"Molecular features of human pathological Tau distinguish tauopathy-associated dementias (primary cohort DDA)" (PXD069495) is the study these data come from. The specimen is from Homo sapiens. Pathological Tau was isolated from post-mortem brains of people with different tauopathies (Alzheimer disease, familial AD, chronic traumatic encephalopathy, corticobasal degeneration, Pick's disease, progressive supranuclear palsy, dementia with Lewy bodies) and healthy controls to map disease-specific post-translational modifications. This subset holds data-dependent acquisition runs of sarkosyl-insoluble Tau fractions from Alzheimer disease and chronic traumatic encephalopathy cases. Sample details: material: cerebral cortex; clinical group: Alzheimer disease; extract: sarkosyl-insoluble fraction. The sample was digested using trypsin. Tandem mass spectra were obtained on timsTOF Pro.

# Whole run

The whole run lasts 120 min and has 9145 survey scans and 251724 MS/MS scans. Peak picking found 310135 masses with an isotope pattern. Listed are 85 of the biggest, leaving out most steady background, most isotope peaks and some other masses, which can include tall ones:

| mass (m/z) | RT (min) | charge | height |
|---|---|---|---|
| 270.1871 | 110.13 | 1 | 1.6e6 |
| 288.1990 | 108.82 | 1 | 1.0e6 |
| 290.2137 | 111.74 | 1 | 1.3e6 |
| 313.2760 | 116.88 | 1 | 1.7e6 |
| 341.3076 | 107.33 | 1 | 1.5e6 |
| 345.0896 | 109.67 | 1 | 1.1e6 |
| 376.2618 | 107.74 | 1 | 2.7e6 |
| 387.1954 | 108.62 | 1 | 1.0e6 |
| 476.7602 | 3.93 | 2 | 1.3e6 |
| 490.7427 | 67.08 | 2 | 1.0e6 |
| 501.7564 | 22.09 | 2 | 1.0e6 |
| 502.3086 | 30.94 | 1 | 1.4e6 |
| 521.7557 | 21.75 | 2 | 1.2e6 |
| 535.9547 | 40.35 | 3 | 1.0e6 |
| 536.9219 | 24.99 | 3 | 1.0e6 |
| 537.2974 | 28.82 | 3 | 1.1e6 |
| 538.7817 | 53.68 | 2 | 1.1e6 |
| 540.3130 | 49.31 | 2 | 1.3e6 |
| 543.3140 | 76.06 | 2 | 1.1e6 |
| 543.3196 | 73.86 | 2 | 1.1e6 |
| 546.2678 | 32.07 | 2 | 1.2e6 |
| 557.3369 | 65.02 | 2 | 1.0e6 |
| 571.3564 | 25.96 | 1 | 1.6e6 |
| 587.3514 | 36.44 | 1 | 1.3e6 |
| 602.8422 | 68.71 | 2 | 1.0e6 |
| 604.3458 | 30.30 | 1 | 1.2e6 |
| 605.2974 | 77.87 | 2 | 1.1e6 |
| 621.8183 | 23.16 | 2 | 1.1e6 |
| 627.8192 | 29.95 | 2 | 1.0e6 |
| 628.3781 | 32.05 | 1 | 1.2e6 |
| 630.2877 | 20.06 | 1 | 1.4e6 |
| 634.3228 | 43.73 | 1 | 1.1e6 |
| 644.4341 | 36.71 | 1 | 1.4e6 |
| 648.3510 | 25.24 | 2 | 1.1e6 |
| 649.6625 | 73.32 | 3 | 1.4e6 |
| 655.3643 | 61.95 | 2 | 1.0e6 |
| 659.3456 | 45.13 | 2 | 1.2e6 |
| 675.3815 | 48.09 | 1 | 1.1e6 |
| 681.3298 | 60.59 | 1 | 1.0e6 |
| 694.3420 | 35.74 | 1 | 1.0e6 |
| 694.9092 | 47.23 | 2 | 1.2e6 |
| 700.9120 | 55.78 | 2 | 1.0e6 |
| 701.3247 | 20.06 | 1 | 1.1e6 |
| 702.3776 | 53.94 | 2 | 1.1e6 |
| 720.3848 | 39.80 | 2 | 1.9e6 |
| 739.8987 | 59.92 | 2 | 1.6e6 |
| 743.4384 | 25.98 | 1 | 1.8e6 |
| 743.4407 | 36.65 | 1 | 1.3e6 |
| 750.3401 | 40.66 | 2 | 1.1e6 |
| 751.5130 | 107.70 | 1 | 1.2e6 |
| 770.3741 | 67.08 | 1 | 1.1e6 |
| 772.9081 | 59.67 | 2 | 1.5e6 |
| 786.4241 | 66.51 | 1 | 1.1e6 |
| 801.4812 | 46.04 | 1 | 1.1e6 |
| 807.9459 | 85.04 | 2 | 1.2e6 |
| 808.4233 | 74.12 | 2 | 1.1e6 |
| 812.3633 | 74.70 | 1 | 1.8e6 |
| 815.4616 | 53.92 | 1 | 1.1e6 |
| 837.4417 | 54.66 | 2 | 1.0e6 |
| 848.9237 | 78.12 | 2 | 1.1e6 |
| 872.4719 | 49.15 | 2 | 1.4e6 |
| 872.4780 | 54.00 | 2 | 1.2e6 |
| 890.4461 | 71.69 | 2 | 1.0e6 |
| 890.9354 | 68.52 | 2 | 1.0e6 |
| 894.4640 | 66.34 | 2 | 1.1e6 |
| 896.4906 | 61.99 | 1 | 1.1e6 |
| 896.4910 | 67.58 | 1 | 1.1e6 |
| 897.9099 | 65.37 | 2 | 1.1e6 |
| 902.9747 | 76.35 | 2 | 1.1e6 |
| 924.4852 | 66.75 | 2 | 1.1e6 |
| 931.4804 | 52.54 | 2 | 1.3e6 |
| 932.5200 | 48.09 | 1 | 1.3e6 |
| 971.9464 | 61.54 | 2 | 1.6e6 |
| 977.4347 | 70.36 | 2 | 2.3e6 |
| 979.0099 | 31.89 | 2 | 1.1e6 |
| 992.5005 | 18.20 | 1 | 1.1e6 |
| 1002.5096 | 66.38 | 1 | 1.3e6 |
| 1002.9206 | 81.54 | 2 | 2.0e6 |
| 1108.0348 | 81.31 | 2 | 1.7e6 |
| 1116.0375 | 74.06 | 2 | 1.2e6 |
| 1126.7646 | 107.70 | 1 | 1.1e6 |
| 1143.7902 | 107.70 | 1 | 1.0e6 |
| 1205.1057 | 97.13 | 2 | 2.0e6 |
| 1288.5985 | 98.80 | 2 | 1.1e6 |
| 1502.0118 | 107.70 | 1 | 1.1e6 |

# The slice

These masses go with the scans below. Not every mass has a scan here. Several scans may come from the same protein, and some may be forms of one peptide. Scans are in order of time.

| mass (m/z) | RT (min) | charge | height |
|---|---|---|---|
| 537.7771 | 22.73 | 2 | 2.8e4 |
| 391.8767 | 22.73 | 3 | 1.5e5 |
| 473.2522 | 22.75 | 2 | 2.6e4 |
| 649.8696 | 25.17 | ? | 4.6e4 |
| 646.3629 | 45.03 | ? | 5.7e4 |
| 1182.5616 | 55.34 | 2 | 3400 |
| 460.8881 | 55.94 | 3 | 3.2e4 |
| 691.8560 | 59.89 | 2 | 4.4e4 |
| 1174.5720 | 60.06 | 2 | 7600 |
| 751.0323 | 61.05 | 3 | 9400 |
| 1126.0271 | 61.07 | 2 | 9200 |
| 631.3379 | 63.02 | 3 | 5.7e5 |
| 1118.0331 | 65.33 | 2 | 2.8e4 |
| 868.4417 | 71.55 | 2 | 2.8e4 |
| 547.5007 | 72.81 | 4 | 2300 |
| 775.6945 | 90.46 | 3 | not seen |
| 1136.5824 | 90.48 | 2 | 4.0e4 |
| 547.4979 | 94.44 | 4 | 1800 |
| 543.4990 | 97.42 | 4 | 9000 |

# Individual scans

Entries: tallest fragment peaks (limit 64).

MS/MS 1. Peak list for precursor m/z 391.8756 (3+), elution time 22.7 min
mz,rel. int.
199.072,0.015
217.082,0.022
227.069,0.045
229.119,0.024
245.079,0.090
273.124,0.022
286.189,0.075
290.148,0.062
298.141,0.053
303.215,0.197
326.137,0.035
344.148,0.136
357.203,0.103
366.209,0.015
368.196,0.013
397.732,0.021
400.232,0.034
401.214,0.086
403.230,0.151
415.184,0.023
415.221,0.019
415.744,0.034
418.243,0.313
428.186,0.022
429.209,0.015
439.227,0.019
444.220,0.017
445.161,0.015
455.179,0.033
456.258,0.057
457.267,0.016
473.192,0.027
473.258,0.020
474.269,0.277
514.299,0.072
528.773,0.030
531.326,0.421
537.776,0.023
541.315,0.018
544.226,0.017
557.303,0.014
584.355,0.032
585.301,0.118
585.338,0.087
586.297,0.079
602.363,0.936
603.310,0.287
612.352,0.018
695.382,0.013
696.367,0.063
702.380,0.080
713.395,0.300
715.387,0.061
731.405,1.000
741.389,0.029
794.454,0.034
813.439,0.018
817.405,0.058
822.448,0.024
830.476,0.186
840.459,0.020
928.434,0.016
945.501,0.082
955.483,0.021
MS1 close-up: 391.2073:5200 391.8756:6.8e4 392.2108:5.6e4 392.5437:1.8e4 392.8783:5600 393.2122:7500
Explained peaks: y2 at 303.215 | y3 at 418.243 | y4 at 531.326 | y5 at 602.363 | y6 at 731.405 | y6²⁺ at 366.209 | y7 at 830.476 | y7²⁺ at 415.744 | y8 at 945.501 | y8²⁺ at 473.258 | y9²⁺ at 537.776 | b2 at 229.119 | b3 at 344.148 | y2-NH3 at 286.189 | y3-H2O at 400.232 | y3-NH3 at 401.214 | y4-NH3 at 514.299 | y5-H2O at 584.355 | y5-NH3 at 585.338 | y6-H2O at 713.395 | y6-H2O²⁺ at 357.203 | y7-NH3 at 813.439 | y9-H2O²⁺ at 528.773 | b3-H2O at 326.137 | ED-CO internal at 217.082 | ED-H2O internal at 227.069 | ED internal at 245.079 | DVEA internal at 415.184 | ALDR internal at 456.258 | EDVE internal at 473.192
Proposed peptide: VEDVEALDRK - firm
Source protein: Glycogen phosphorylase, brain form (PYGB, P11216)

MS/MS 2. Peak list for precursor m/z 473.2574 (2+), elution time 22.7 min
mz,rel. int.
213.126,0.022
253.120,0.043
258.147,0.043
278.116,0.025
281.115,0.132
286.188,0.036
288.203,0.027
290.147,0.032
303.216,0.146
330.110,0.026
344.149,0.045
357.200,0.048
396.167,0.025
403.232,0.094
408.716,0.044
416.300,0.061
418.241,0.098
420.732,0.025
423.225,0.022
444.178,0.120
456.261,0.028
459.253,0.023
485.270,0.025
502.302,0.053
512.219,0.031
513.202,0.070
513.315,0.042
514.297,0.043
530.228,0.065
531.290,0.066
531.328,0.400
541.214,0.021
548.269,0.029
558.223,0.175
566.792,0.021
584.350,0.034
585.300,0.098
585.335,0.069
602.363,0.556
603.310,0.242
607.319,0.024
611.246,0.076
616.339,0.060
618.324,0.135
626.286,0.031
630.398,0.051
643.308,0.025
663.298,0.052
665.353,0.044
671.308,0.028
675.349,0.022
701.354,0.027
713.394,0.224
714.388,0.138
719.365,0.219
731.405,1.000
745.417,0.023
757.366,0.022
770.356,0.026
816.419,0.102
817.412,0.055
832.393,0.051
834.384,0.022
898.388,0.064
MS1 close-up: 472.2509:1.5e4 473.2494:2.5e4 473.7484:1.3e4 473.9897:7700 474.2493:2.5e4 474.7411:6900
Compared with scan 1, the neutral mass is about 228.10 Da lighter. The two peak together, so the shorter may have broken off the longer in the ion source. Shared peaks include scan 1's y2, y3, y4, y5 and y6.
Explained peaks: y2 at 303.216 | y3 at 418.241 | y4 at 531.328 | y5 at 602.363 | y6 at 731.405 | b3 at 344.149 | y2-NH3 at 286.188 | y4-H2O at 513.315 | y4-NH3 at 514.297 | y5-H2O at 584.350 | y5-NH3 at 585.335 | y6-H2O at 713.394 | y6-NH3 at 714.388 | y6-H2O²⁺ at 357.200 | ALDR internal at 456.261
Proposed peptide: DVEALDRK - firm
Source protein: Glycogen phosphorylase, brain form (PYGB, P11216)

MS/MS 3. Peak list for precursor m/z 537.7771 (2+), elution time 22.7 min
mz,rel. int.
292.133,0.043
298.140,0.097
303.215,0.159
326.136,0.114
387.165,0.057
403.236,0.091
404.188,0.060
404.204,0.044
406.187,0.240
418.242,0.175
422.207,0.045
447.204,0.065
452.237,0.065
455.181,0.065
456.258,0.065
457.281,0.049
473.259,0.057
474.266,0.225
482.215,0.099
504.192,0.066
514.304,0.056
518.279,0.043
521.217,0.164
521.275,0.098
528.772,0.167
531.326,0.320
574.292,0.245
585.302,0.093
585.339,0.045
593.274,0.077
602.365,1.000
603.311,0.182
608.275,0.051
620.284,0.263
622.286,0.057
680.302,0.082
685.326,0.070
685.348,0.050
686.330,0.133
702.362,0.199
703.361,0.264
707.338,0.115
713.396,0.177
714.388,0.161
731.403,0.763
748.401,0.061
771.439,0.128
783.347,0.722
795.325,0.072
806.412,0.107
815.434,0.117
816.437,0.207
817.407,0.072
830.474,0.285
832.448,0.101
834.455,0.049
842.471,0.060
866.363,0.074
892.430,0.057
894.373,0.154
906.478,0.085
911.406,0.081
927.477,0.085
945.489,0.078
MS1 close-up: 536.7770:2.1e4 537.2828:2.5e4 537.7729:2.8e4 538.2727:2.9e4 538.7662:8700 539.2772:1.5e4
Compared with scan 1, the neutral mass is about 99.07 Da lighter. Recurring here: scan 1's y2, y3, y4, y5, y6, y7, y8 and y8²⁺.
Explained peaks: y2 at 303.215 | y3 at 418.242 | y4 at 531.326 | y5 at 602.365 | y6 at 731.403 | y7 at 830.474 | y8 at 945.489 | y8²⁺ at 473.259 | y4-NH3 at 514.304 | y5-NH3 at 585.339 | y6-H2O at 713.396 | y6-NH3 at 714.388 | b3-H2O at 326.136 | b4-H2O at 455.181 | b8-NH3 at 911.406 | p-H2O²⁺ at 528.772 | ALDR internal at 456.258
Proposed peptide: EDVEALDRK - firm
Source protein: Glycogen phosphorylase, brain form (PYGB, P11216)

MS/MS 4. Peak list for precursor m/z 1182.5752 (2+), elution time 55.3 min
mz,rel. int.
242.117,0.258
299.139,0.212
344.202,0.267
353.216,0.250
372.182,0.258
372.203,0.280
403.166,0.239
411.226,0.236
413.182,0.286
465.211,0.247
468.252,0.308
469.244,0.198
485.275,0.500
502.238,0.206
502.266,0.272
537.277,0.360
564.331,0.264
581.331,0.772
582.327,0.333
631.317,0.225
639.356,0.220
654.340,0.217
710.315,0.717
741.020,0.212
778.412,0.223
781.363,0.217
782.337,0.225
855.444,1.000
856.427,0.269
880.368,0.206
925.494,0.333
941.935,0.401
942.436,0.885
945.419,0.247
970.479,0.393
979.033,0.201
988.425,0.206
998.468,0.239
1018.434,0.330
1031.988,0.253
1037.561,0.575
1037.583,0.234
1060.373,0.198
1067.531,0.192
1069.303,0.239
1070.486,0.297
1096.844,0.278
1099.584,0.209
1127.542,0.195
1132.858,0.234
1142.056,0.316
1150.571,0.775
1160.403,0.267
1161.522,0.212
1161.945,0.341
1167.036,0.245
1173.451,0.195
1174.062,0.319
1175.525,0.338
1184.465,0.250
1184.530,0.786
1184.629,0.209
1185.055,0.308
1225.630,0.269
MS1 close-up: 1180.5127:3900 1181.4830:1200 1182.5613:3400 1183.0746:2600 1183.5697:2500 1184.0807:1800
Explained peaks: y4 at 465.211 | y7 at 710.315 | y8 at 781.363 | b4 at 353.216 | b5 at 468.252 | b6 at 581.331 | b10 at 1037.561 | b12 at 1225.630 | y5-CH4SO at 502.266 | b8-H2O at 778.412 | p-CH4SO²⁺ at 1150.571 | p-NH3²⁺ at 1174.062
Proposed peptide: IPAADLSQQISTAGTEASGTGNM(+15.99)K - fair
Source protein: Glycogen phosphorylase, brain form (PYGB, P11216), if the peptide is right

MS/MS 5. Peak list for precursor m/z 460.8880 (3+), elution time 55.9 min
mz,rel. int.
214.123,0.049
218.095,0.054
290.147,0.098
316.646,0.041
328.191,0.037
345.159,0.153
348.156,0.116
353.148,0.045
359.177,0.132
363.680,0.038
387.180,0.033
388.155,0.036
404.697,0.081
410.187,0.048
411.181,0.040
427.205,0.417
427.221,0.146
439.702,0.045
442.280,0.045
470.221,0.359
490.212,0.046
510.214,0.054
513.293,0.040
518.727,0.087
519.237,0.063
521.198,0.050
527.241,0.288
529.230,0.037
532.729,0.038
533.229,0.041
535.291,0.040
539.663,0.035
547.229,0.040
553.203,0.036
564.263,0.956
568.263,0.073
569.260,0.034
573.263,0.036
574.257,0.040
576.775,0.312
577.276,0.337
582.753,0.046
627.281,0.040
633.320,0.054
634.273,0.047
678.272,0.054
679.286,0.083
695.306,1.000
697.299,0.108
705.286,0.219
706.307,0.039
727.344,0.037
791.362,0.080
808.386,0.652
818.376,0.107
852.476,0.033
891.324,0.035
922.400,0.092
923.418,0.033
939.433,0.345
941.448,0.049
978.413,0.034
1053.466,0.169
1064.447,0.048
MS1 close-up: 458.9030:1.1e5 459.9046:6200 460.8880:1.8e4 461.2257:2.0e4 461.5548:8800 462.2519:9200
Explained peaks: y2 at 290.147 | y3 at 427.205 | y4 at 564.263 | y5 at 695.306 | y5²⁺ at 348.156 | y6 at 808.386 | y6²⁺ at 404.697 | y7 at 939.433 | y7²⁺ at 470.221 | y8 at 1053.466 | y8²⁺ at 527.241 | y9²⁺ at 576.775 | y10²⁺ at 633.320 | b3 at 328.191 | b5 at 573.263 | y4-NH3 at 547.229 | y5-NH3 at 678.272 | y6-NH3 at 791.362 | y7-NH3 at 922.400 | y8-NH3²⁺ at 518.727 | y9-NH3²⁺ at 568.263 | VNM internal at 345.159 | NML internal at 359.177 | y9²⁺ iso1 at 577.276
Proposed peptide: DIVNMLMHHDR - firm
Source protein: Glycogen phosphorylase, brain form (PYGB, P11216) (or a close relative)

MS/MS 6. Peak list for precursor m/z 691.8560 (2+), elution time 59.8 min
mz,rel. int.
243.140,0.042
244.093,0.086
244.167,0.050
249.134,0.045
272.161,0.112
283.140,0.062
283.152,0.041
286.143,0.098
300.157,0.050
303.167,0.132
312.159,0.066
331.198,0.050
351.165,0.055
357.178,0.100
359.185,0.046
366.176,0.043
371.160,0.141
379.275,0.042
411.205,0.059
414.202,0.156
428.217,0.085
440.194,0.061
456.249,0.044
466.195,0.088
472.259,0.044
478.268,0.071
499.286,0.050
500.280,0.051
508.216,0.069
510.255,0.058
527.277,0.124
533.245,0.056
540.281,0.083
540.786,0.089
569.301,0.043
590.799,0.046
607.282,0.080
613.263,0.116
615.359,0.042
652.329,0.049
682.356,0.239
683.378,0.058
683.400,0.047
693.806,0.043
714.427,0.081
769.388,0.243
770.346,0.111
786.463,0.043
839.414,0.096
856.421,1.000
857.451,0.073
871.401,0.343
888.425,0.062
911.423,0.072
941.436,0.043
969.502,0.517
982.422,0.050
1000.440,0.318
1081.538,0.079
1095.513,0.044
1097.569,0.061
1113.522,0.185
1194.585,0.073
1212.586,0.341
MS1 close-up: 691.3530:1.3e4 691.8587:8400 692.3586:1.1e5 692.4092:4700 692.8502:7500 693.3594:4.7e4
Explained peaks: y2 at 244.167 | y3 at 331.198 | y4 at 478.268 | y6 at 682.356 | y7 at 769.388 | y8 at 856.421 | y9 at 969.502 | y10 at 1097.569 | y11 at 1212.586 | b3 at 286.143 | b4 at 414.202 | b5 at 527.277 | y10-H2O²⁺ at 540.281 | y11-H2O at 1194.585 | b5-NH3 at 510.255 | b9-NH3 at 888.425 | a5 at 499.286 | DQ internal at 244.093 | DQI internal at 357.178 | VDQI internal at 456.249 | y10-H2O²⁺ iso1 at 540.786
Proposed peptide: AVDQISSGFFSPK - firm
Source protein: Glycogen phosphorylase, brain form (PYGB, P11216)

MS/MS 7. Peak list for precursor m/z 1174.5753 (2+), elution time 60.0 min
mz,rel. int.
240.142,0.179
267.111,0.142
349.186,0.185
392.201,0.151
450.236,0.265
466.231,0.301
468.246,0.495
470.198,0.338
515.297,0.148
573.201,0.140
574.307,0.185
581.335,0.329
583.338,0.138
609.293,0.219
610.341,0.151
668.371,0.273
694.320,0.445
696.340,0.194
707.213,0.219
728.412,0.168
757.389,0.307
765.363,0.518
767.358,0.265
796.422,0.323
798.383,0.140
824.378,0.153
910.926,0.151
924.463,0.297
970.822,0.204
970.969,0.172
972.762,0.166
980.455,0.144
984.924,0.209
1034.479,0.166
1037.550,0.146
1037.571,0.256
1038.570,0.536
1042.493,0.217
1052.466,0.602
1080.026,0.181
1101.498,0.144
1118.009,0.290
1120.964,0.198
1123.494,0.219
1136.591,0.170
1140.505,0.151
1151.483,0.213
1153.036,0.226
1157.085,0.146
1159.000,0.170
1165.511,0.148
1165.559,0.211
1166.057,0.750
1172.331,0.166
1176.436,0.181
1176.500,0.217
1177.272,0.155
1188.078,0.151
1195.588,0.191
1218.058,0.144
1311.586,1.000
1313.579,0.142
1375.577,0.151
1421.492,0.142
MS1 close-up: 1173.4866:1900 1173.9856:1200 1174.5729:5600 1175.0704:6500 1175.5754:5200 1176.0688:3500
Explained peaks: y3 at 392.201 | y7 at 694.320 | y8 at 765.363 | y11 at 1052.466 | y12 at 1123.494 | y14 at 1311.586 | b5 at 468.246 | b6 at 581.335 | b7 at 668.371 | b8 at 796.422 | b9 at 924.463 | b10 at 1037.571 | b5-H2O at 450.236 | p-H2O²⁺ at 1165.559 | p-NH3²⁺ at 1166.057
Proposed peptide: IPAADLSQQISTAGTEASGTGNMK - good
Source protein: Glycogen phosphorylase, brain form (PYGB, P11216)

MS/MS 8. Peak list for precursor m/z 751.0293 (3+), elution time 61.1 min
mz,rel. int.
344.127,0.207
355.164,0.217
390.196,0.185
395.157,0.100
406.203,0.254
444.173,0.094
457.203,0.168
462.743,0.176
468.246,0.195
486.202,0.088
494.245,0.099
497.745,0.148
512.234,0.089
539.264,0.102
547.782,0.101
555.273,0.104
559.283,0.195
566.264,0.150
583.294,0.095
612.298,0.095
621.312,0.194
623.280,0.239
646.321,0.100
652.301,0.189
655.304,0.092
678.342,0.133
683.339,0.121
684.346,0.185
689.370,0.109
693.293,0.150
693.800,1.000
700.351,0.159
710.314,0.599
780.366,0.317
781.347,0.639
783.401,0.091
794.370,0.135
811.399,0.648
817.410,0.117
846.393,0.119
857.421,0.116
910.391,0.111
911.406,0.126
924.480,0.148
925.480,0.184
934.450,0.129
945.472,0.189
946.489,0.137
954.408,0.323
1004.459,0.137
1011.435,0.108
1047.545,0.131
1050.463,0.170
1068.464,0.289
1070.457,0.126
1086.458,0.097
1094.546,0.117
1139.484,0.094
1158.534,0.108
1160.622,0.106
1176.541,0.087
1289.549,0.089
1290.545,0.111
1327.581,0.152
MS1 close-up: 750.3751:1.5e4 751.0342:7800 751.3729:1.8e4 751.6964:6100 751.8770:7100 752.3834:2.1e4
Explained peaks: y5 at 566.264 | y6 at 623.280 | y7 at 710.314 | y8 at 781.347 | y9 at 910.391 | y10 at 1011.435 | y11 at 1068.464 | y12 at 1139.484 | y14 at 1327.581 | b4 at 355.164 | b5 at 468.246 | b6 at 555.273 | b7 at 683.339 | b8 at 811.399 | b9 at 924.480 | y6-CH4SO at 559.283 | y7-NH3 at 693.293 | y9-CH4SO at 846.393 | y11-CH4SO at 1004.459 | y11-H2O at 1050.463 | b8-NH3 at 794.370 | b11-H2O at 1094.546 | a8 at 783.401
Proposed peptide: PAADLSQQISTAGTEASGTGNM(+15.99)K - firm
Source protein: Glycogen phosphorylase, brain form (PYGB, P11216)

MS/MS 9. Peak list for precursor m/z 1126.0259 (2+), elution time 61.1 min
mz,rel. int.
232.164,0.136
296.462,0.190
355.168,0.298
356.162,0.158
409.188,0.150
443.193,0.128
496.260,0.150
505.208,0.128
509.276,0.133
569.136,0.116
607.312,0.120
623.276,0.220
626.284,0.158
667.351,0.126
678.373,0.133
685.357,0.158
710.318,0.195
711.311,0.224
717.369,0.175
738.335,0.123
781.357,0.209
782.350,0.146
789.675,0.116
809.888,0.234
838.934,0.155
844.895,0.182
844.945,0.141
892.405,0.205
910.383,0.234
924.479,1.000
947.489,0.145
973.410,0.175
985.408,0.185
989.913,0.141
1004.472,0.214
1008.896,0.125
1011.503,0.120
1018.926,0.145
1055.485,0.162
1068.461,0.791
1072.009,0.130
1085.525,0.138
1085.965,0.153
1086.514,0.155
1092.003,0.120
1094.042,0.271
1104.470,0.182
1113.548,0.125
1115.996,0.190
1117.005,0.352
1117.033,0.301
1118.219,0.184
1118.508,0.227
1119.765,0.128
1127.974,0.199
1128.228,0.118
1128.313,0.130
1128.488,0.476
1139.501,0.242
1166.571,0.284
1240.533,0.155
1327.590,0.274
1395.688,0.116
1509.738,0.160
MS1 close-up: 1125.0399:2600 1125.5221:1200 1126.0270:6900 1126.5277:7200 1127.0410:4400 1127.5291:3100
The same neutral mass as scan 8, in a different charge state and at about the same time. Recurring here: scan 8's b9, y6, y7, y8, y9, y11, y12 and y14.
Explained peaks: y6 at 623.276 | y7 at 710.318 | y8 at 781.357 | y9 at 910.383 | y11 at 1068.461 | y12 at 1139.501 | y13 at 1240.533 | y14 at 1327.590 | y18²⁺ at 892.405 | b4 at 355.168 | b9 at 924.479 | b10 at 1011.503 | b12-NH3 at 1166.571 | p-H2O²⁺ at 1117.033
Proposed peptide: PAADLSQQISTAGTEASGTGNM(+15.99)K - good
Source protein: Glycogen phosphorylase, brain form (PYGB, P11216)

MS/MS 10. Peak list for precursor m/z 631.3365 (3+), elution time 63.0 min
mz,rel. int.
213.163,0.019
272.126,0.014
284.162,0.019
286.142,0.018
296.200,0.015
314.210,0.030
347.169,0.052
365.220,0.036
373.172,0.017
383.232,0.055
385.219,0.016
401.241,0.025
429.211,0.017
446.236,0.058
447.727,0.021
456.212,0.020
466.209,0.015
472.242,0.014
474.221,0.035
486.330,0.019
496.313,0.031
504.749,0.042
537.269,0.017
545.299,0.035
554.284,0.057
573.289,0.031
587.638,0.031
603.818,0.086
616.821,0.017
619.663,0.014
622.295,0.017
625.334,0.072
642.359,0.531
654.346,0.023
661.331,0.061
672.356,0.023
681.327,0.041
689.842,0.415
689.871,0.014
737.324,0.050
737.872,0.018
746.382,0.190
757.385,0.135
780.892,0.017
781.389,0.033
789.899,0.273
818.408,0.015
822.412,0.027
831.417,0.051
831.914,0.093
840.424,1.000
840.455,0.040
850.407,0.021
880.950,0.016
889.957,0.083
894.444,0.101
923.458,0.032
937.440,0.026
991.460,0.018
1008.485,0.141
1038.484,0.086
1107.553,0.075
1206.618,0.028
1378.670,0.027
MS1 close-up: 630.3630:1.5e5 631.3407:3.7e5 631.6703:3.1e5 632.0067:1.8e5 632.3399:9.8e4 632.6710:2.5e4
Explained peaks: y3 at 347.169 | y4 at 446.236 | y5 at 545.299 | y6 at 642.359 | y7 at 757.385 | y8 at 894.444 | y8²⁺ at 447.727 | y9 at 1008.485 | y9²⁺ at 504.749 | y10 at 1107.553 | y10²⁺ at 554.284 | y11 at 1206.618 | y11²⁺ at 603.818 | y12²⁺ at 661.331 | y13 at 1378.670 | y13²⁺ at 689.842 | y14²⁺ at 746.382 | y15²⁺ at 789.899 | y16²⁺ at 840.424 | y17²⁺ at 889.957 | b2 at 213.163 | b3 at 314.210 | b4 at 401.241 | y4-NH3 at 429.211 | y9-NH3 at 991.460 | y13-NH3²⁺ at 681.327 | y14-NH3²⁺ at 737.872 | y15-H2O²⁺ at 780.892 | y15-NH3²⁺ at 781.389 | y16-H2O²⁺ at 831.417 | y16-NH3²⁺ at 831.914 | y17-H2O²⁺ at 880.950 | b3-H2O at 296.200 | b4-H2O at 383.232 | b5-H2O at 496.313 | b12-H2O²⁺ at 616.821 | p-H2O³⁺ at 625.334 | GDV internal at 272.126 | IGD internal at 286.142 | SIGD internal at 373.172 | VNHD internal at 466.209
Proposed peptide: LVTSIGDVVNHDPVVGDR - firm
Source protein: Glycogen phosphorylase, brain form (PYGB, P11216)

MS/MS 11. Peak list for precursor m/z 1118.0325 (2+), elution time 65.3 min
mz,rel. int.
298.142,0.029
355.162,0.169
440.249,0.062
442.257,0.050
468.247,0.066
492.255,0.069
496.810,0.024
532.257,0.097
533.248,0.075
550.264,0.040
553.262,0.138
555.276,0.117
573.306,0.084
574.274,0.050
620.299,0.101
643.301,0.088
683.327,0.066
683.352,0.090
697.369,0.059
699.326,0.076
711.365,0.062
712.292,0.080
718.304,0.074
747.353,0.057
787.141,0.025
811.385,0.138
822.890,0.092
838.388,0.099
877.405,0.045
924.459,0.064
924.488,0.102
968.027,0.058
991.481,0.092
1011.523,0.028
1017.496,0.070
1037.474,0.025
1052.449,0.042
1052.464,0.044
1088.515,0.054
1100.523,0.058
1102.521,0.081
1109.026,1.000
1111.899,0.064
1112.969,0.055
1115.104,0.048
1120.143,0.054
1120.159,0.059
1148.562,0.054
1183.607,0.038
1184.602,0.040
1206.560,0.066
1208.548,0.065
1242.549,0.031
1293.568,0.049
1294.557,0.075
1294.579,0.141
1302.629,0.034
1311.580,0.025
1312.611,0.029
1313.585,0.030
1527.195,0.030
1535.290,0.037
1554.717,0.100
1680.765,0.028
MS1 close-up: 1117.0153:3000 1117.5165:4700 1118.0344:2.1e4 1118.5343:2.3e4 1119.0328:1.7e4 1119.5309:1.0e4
Compared with scan 9, the neutral mass is about 15.99 Da lighter. Shared peaks include that scan's b4, b9 and b10. Shifted by that mass: that scan's y11 to 1052.464, y14 to 1311.580.
Explained peaks: y5 at 550.264 | y11 at 1052.464 | y14 at 1311.580 | y17 at 1680.765 | b4 at 355.162 | b5 at 468.247 | b6 at 555.276 | b7 at 683.327 | b8 at 811.385 | b9 at 924.488 | b10 at 1011.523 | b12 at 1183.607 | y5-H2O at 532.257 | y5-NH3 at 533.248 | y8-H2O at 747.353 | y12-H2O²⁺ at 553.262 | y13-H2O at 1206.560 | y14-H2O at 1293.568 | y14-NH3 at 1294.557 | a5 at 440.249 | p-H2O²⁺ at 1109.026 | b12 iso1 at 1184.602
Proposed peptide: PAADLSQQISTAGTEASGTGNMK - good
Source protein: Glycogen phosphorylase, brain form (PYGB, P11216)

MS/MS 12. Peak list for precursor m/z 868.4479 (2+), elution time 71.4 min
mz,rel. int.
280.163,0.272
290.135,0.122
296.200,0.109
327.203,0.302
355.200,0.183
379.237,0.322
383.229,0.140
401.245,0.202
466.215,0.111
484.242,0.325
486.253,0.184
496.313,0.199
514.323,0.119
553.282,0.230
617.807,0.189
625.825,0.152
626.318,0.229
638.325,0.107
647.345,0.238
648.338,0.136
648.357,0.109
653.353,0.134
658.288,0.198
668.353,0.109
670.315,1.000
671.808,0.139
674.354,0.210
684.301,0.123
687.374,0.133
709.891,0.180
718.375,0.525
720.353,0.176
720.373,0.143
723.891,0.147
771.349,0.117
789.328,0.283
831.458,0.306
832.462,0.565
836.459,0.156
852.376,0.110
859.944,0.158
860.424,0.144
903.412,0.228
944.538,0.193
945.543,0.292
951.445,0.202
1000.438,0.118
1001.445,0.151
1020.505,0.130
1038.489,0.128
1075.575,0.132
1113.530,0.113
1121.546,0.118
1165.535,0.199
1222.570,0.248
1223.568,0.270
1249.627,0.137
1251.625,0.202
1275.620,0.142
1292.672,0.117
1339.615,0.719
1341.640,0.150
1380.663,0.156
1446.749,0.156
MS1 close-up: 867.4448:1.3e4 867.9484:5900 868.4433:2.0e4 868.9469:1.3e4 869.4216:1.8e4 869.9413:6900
Compared with scan 10, the neutral mass is about 156.11 Da lighter. The peaks in common include scan 10's b4. Shifted by that mass: that scan's y4 to 290.135 (y3 here), y6 to 486.253 (y5 here), y9 to 852.376 (y8 here), y10 to 951.445 (y9 here), y13 to 1222.570 (y12 here).
Explained peaks: y3 at 290.135 | y5 at 486.253 | y8 at 852.376 | y9 at 951.445 | y11 at 1165.535 | y12 at 1222.570 | b4 at 401.245 | b5 at 514.323 | b12²⁺ at 625.825 | b13²⁺ at 674.354 | b14 at 1446.749 | b14²⁺ at 723.891 | b3-H2O at 296.200 | b4-H2O at 383.229 | b5-H2O at 496.313 | b7-H2O at 668.353 | p-NH3²⁺ at 859.944 | y12 iso1 at 1223.568
Proposed peptide: LVTSIGDVVNHDPVVGD - firm
Source protein: Glycogen phosphorylase, brain form (PYGB, P11216)

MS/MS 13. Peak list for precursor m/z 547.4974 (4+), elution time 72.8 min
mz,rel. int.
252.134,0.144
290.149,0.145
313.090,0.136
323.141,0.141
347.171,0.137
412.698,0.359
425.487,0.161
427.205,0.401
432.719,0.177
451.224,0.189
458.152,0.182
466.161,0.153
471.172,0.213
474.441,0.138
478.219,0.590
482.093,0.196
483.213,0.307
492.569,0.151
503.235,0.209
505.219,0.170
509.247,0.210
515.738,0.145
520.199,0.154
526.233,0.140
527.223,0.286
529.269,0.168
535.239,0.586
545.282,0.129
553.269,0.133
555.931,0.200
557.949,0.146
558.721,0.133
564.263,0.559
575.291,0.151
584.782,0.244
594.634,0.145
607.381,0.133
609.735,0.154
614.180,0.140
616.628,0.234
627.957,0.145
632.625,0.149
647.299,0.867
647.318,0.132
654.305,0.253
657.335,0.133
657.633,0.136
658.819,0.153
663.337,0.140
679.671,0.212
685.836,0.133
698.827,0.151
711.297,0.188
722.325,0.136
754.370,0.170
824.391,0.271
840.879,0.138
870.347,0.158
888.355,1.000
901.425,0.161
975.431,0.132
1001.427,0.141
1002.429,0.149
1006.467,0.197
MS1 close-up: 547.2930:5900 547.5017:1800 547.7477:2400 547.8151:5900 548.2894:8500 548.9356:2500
Against scan 5, the neutral mass is about 806.32 Da heavier. Recurring here: that scan's y2, y3 and y4.
Explained peaks: y2 at 290.149 | y3 at 427.205 | y4 at 564.263 | y5 at 711.297 | y6 at 824.391 | y6²⁺ at 412.698 | y7²⁺ at 478.219 | y8²⁺ at 535.239 | y9²⁺ at 584.782 | y11²⁺ at 698.827 | y13³⁺ at 557.949 | y15³⁺ at 654.305 | y8-H2O²⁺ at 526.233 | y12-NH3²⁺ at 754.370 | b7-H2O at 888.355 | b8-H2O at 1001.427 | b8-NH3 at 1002.429
Proposed peptide: EPDC(+71.04)FKDIVNMLM(+15.99)HHDR - firm
Source protein: Glycogen phosphorylase, brain form (PYGB, P11216)

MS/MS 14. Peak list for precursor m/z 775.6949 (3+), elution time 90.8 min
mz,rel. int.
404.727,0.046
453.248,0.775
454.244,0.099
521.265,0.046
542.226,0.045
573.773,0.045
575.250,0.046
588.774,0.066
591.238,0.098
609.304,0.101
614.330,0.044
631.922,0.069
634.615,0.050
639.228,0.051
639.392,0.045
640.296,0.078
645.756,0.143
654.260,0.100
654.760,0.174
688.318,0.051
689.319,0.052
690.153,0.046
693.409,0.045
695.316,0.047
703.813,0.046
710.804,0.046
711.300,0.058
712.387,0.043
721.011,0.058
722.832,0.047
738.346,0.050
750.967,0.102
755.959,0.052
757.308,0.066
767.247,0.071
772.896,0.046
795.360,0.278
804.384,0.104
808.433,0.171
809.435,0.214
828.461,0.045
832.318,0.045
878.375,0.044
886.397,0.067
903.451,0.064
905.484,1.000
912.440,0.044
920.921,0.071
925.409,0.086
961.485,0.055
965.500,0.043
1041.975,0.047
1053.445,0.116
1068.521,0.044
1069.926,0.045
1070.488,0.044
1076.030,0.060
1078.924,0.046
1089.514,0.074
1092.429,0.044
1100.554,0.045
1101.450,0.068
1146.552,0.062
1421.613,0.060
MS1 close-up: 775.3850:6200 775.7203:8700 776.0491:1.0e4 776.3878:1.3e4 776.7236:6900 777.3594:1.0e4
Explained peaks: y5 at 614.330 | y7 at 808.433 | y7²⁺ at 404.727 | y8 at 905.484 | y8²⁺ at 453.248 | y18²⁺ at 1041.975 | b6 at 767.247 | y19-H2O²⁺ at 1089.514
Proposed peptide: EIWGVEPSDLQIPPPNIPRD with an iron(III) ion in place of three protons (+52.911 Da); the site is not settled - tentative
Source protein: Glycogen phosphorylase, brain form (PYGB, P11216), if the peptide is right

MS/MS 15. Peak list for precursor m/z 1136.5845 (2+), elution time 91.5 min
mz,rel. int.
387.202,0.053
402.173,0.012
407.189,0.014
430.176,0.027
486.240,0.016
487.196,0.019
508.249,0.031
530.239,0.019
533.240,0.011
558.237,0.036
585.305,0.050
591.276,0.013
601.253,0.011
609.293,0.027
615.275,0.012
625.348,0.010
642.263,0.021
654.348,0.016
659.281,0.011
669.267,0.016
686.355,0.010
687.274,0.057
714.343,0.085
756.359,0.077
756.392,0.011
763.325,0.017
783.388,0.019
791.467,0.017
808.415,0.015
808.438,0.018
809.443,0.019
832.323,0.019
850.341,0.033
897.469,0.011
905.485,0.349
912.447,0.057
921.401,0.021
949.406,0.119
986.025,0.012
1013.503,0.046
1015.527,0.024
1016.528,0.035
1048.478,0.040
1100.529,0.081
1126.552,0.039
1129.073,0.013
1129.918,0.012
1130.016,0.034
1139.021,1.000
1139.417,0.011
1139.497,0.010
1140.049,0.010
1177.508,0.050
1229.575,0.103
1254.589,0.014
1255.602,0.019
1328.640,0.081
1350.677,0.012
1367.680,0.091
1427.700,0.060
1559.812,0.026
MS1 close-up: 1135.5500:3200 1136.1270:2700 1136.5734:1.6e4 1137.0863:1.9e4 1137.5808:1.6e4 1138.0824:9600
Explained peaks: y3 at 387.202 | y7 at 808.438 | y8 at 905.485 | y18²⁺ at 1015.527 | b4 at 486.240 | b5 at 585.305 | b6 at 714.343 | b10 at 1126.552 | b11 at 1254.589 | b12 at 1367.680 | b12-NH3 at 1350.677 | a6 at 686.355 | PSDLQI internal at 654.348 | y7 iso1 at 809.443 | b11 iso1 at 1255.602
Proposed peptide: EIWGVEPSDLQIPPPNIPRD - good
Source protein: Glycogen phosphorylase, brain form (PYGB, P11216)

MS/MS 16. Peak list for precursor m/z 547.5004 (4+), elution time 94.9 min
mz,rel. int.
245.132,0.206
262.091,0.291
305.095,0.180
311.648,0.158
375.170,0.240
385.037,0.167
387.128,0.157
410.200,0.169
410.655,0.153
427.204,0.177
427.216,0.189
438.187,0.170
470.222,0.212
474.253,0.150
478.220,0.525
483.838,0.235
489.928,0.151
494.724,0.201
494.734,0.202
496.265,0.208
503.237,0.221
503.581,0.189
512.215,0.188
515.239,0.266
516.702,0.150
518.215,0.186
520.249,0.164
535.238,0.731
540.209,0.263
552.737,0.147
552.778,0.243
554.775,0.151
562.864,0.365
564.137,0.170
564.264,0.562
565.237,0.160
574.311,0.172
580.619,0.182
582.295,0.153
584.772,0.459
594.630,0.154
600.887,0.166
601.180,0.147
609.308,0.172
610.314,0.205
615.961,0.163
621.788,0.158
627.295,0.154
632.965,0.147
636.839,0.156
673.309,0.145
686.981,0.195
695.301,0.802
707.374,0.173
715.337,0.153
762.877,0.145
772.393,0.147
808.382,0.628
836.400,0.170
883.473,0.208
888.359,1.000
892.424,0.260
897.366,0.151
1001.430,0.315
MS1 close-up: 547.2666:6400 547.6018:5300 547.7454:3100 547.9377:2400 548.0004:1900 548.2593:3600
Same precursor as scan 13, but 22 min later. A modification may sit on another residue here, which would move the fragments between the two sites. Recurring here: that scan's y3, y4, y7²⁺, y8²⁺ and y9²⁺.
Explained peaks: y3 at 427.204 | y4 at 564.264 | y5 at 695.301 | y6 at 808.382 | y7²⁺ at 478.220 | y8²⁺ at 535.238 | y9²⁺ at 584.772 | y12²⁺ at 762.877 | y13²⁺ at 836.400 | y14³⁺ at 615.961 | y16⁴⁺ at 515.239 | y8-CH4SO²⁺ at 503.237 | b7-H2O at 888.359 | b8-H2O at 1001.430 | NM(+15.99)L internal at 375.170
Proposed peptide: EPDC(+71.04)FKDIVNM(+15.99)LMHHDR - firm
Source protein: Glycogen phosphorylase, brain form (PYGB, P11216)

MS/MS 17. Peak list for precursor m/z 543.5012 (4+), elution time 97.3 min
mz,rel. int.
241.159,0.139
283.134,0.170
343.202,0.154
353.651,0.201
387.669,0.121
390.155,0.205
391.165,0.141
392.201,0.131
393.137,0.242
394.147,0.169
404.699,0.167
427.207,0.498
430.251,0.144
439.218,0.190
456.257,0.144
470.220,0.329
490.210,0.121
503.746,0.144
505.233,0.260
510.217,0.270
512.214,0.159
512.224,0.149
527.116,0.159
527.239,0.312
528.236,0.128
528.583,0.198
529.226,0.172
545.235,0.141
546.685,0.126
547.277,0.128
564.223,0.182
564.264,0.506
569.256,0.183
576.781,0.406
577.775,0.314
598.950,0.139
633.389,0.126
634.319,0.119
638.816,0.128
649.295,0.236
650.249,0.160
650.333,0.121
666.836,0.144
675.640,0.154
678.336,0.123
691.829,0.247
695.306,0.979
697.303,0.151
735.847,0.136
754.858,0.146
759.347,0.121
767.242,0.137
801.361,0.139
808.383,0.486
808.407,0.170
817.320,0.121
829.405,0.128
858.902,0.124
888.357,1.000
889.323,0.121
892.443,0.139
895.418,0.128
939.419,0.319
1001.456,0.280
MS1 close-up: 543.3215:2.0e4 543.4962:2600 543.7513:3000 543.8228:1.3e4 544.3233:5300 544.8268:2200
Relative to scan 13, the neutral mass is about 15.98 Da lighter. Recurring here: scan 13's y3 and y4. Shifted by that mass, divided by the ion's charge: scan 13's y5 to 695.306, y6²⁺ to 404.699, y7²⁺ to 470.220, y8²⁺ to 527.239, y9²⁺ to 576.781.
Explained peaks: y3 at 427.207 | y4 at 564.264 | y5 at 695.306 | y6 at 808.383 | y6²⁺ at 404.699 | y7 at 939.419 | y7²⁺ at 470.220 | y8²⁺ at 527.239 | y9²⁺ at 576.781 | b7-H2O at 888.357 | b8-H2O at 1001.456 | HHD internal at 390.155
Proposed peptide: EPDC(+71.04)FKDIVNMLMHHDR - good
Source protein: Glycogen phosphorylase, brain form (PYGB, P11216)

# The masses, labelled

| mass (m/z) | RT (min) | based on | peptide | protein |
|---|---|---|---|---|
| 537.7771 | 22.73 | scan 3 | EDVEALDRK | PYGB |
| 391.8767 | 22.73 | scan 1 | VEDVEALDRK | PYGB |
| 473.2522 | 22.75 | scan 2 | DVEALDRK | PYGB |
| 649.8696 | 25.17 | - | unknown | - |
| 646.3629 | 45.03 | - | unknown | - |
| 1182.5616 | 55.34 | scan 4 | IPAADLSQQISTAGTEASGTGNM(+15.99)K (uncertain) | PYGB, if the peptide is right |
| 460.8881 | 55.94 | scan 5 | DIVNMLMHHDR | PYGB (or a close relative) |
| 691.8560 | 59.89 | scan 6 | AVDQISSGFFSPK | PYGB |
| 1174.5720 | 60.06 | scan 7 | IPAADLSQQISTAGTEASGTGNMK | PYGB |
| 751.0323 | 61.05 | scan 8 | PAADLSQQISTAGTEASGTGNM(+15.99)K | PYGB |
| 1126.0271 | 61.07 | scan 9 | PAADLSQQISTAGTEASGTGNM(+15.99)K | PYGB |
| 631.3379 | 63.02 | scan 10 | LVTSIGDVVNHDPVVGDR | PYGB |
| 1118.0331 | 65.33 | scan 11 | PAADLSQQISTAGTEASGTGNMK | PYGB |
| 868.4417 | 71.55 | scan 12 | LVTSIGDVVNHDPVVGD | PYGB |
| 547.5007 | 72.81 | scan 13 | EPDC(+71.04)FKDIVNMLM(+15.99)HHDR | PYGB |
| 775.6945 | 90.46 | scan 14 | EIWGVEPSDLQIPPPNIPRD with an iron(III) ion in place of three protons (+52.911 Da) (unlocalised) (only a guess) | PYGB, if the peptide is right |
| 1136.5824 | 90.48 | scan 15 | EIWGVEPSDLQIPPPNIPRD | PYGB |
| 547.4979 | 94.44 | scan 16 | EPDC(+71.04)FKDIVNM(+15.99)LMHHDR | PYGB |
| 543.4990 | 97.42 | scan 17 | EPDC(+71.04)FKDIVNMLMHHDR | PYGB |

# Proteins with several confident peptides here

- Scans 1, 2, 3, 5, 6, 7, 8, 9, 10, 11, 12, 13, 15, 16 and 17: 11 peptides of Glycogen phosphorylase, brain form (PYGB, P11216). These scans cover residues 623-640, 658-681, 716-725, 742-771 and 824-843 of its 843 residues. 1 of the peptides could also come from a close relative. Scans 4 and 14 may belong here too.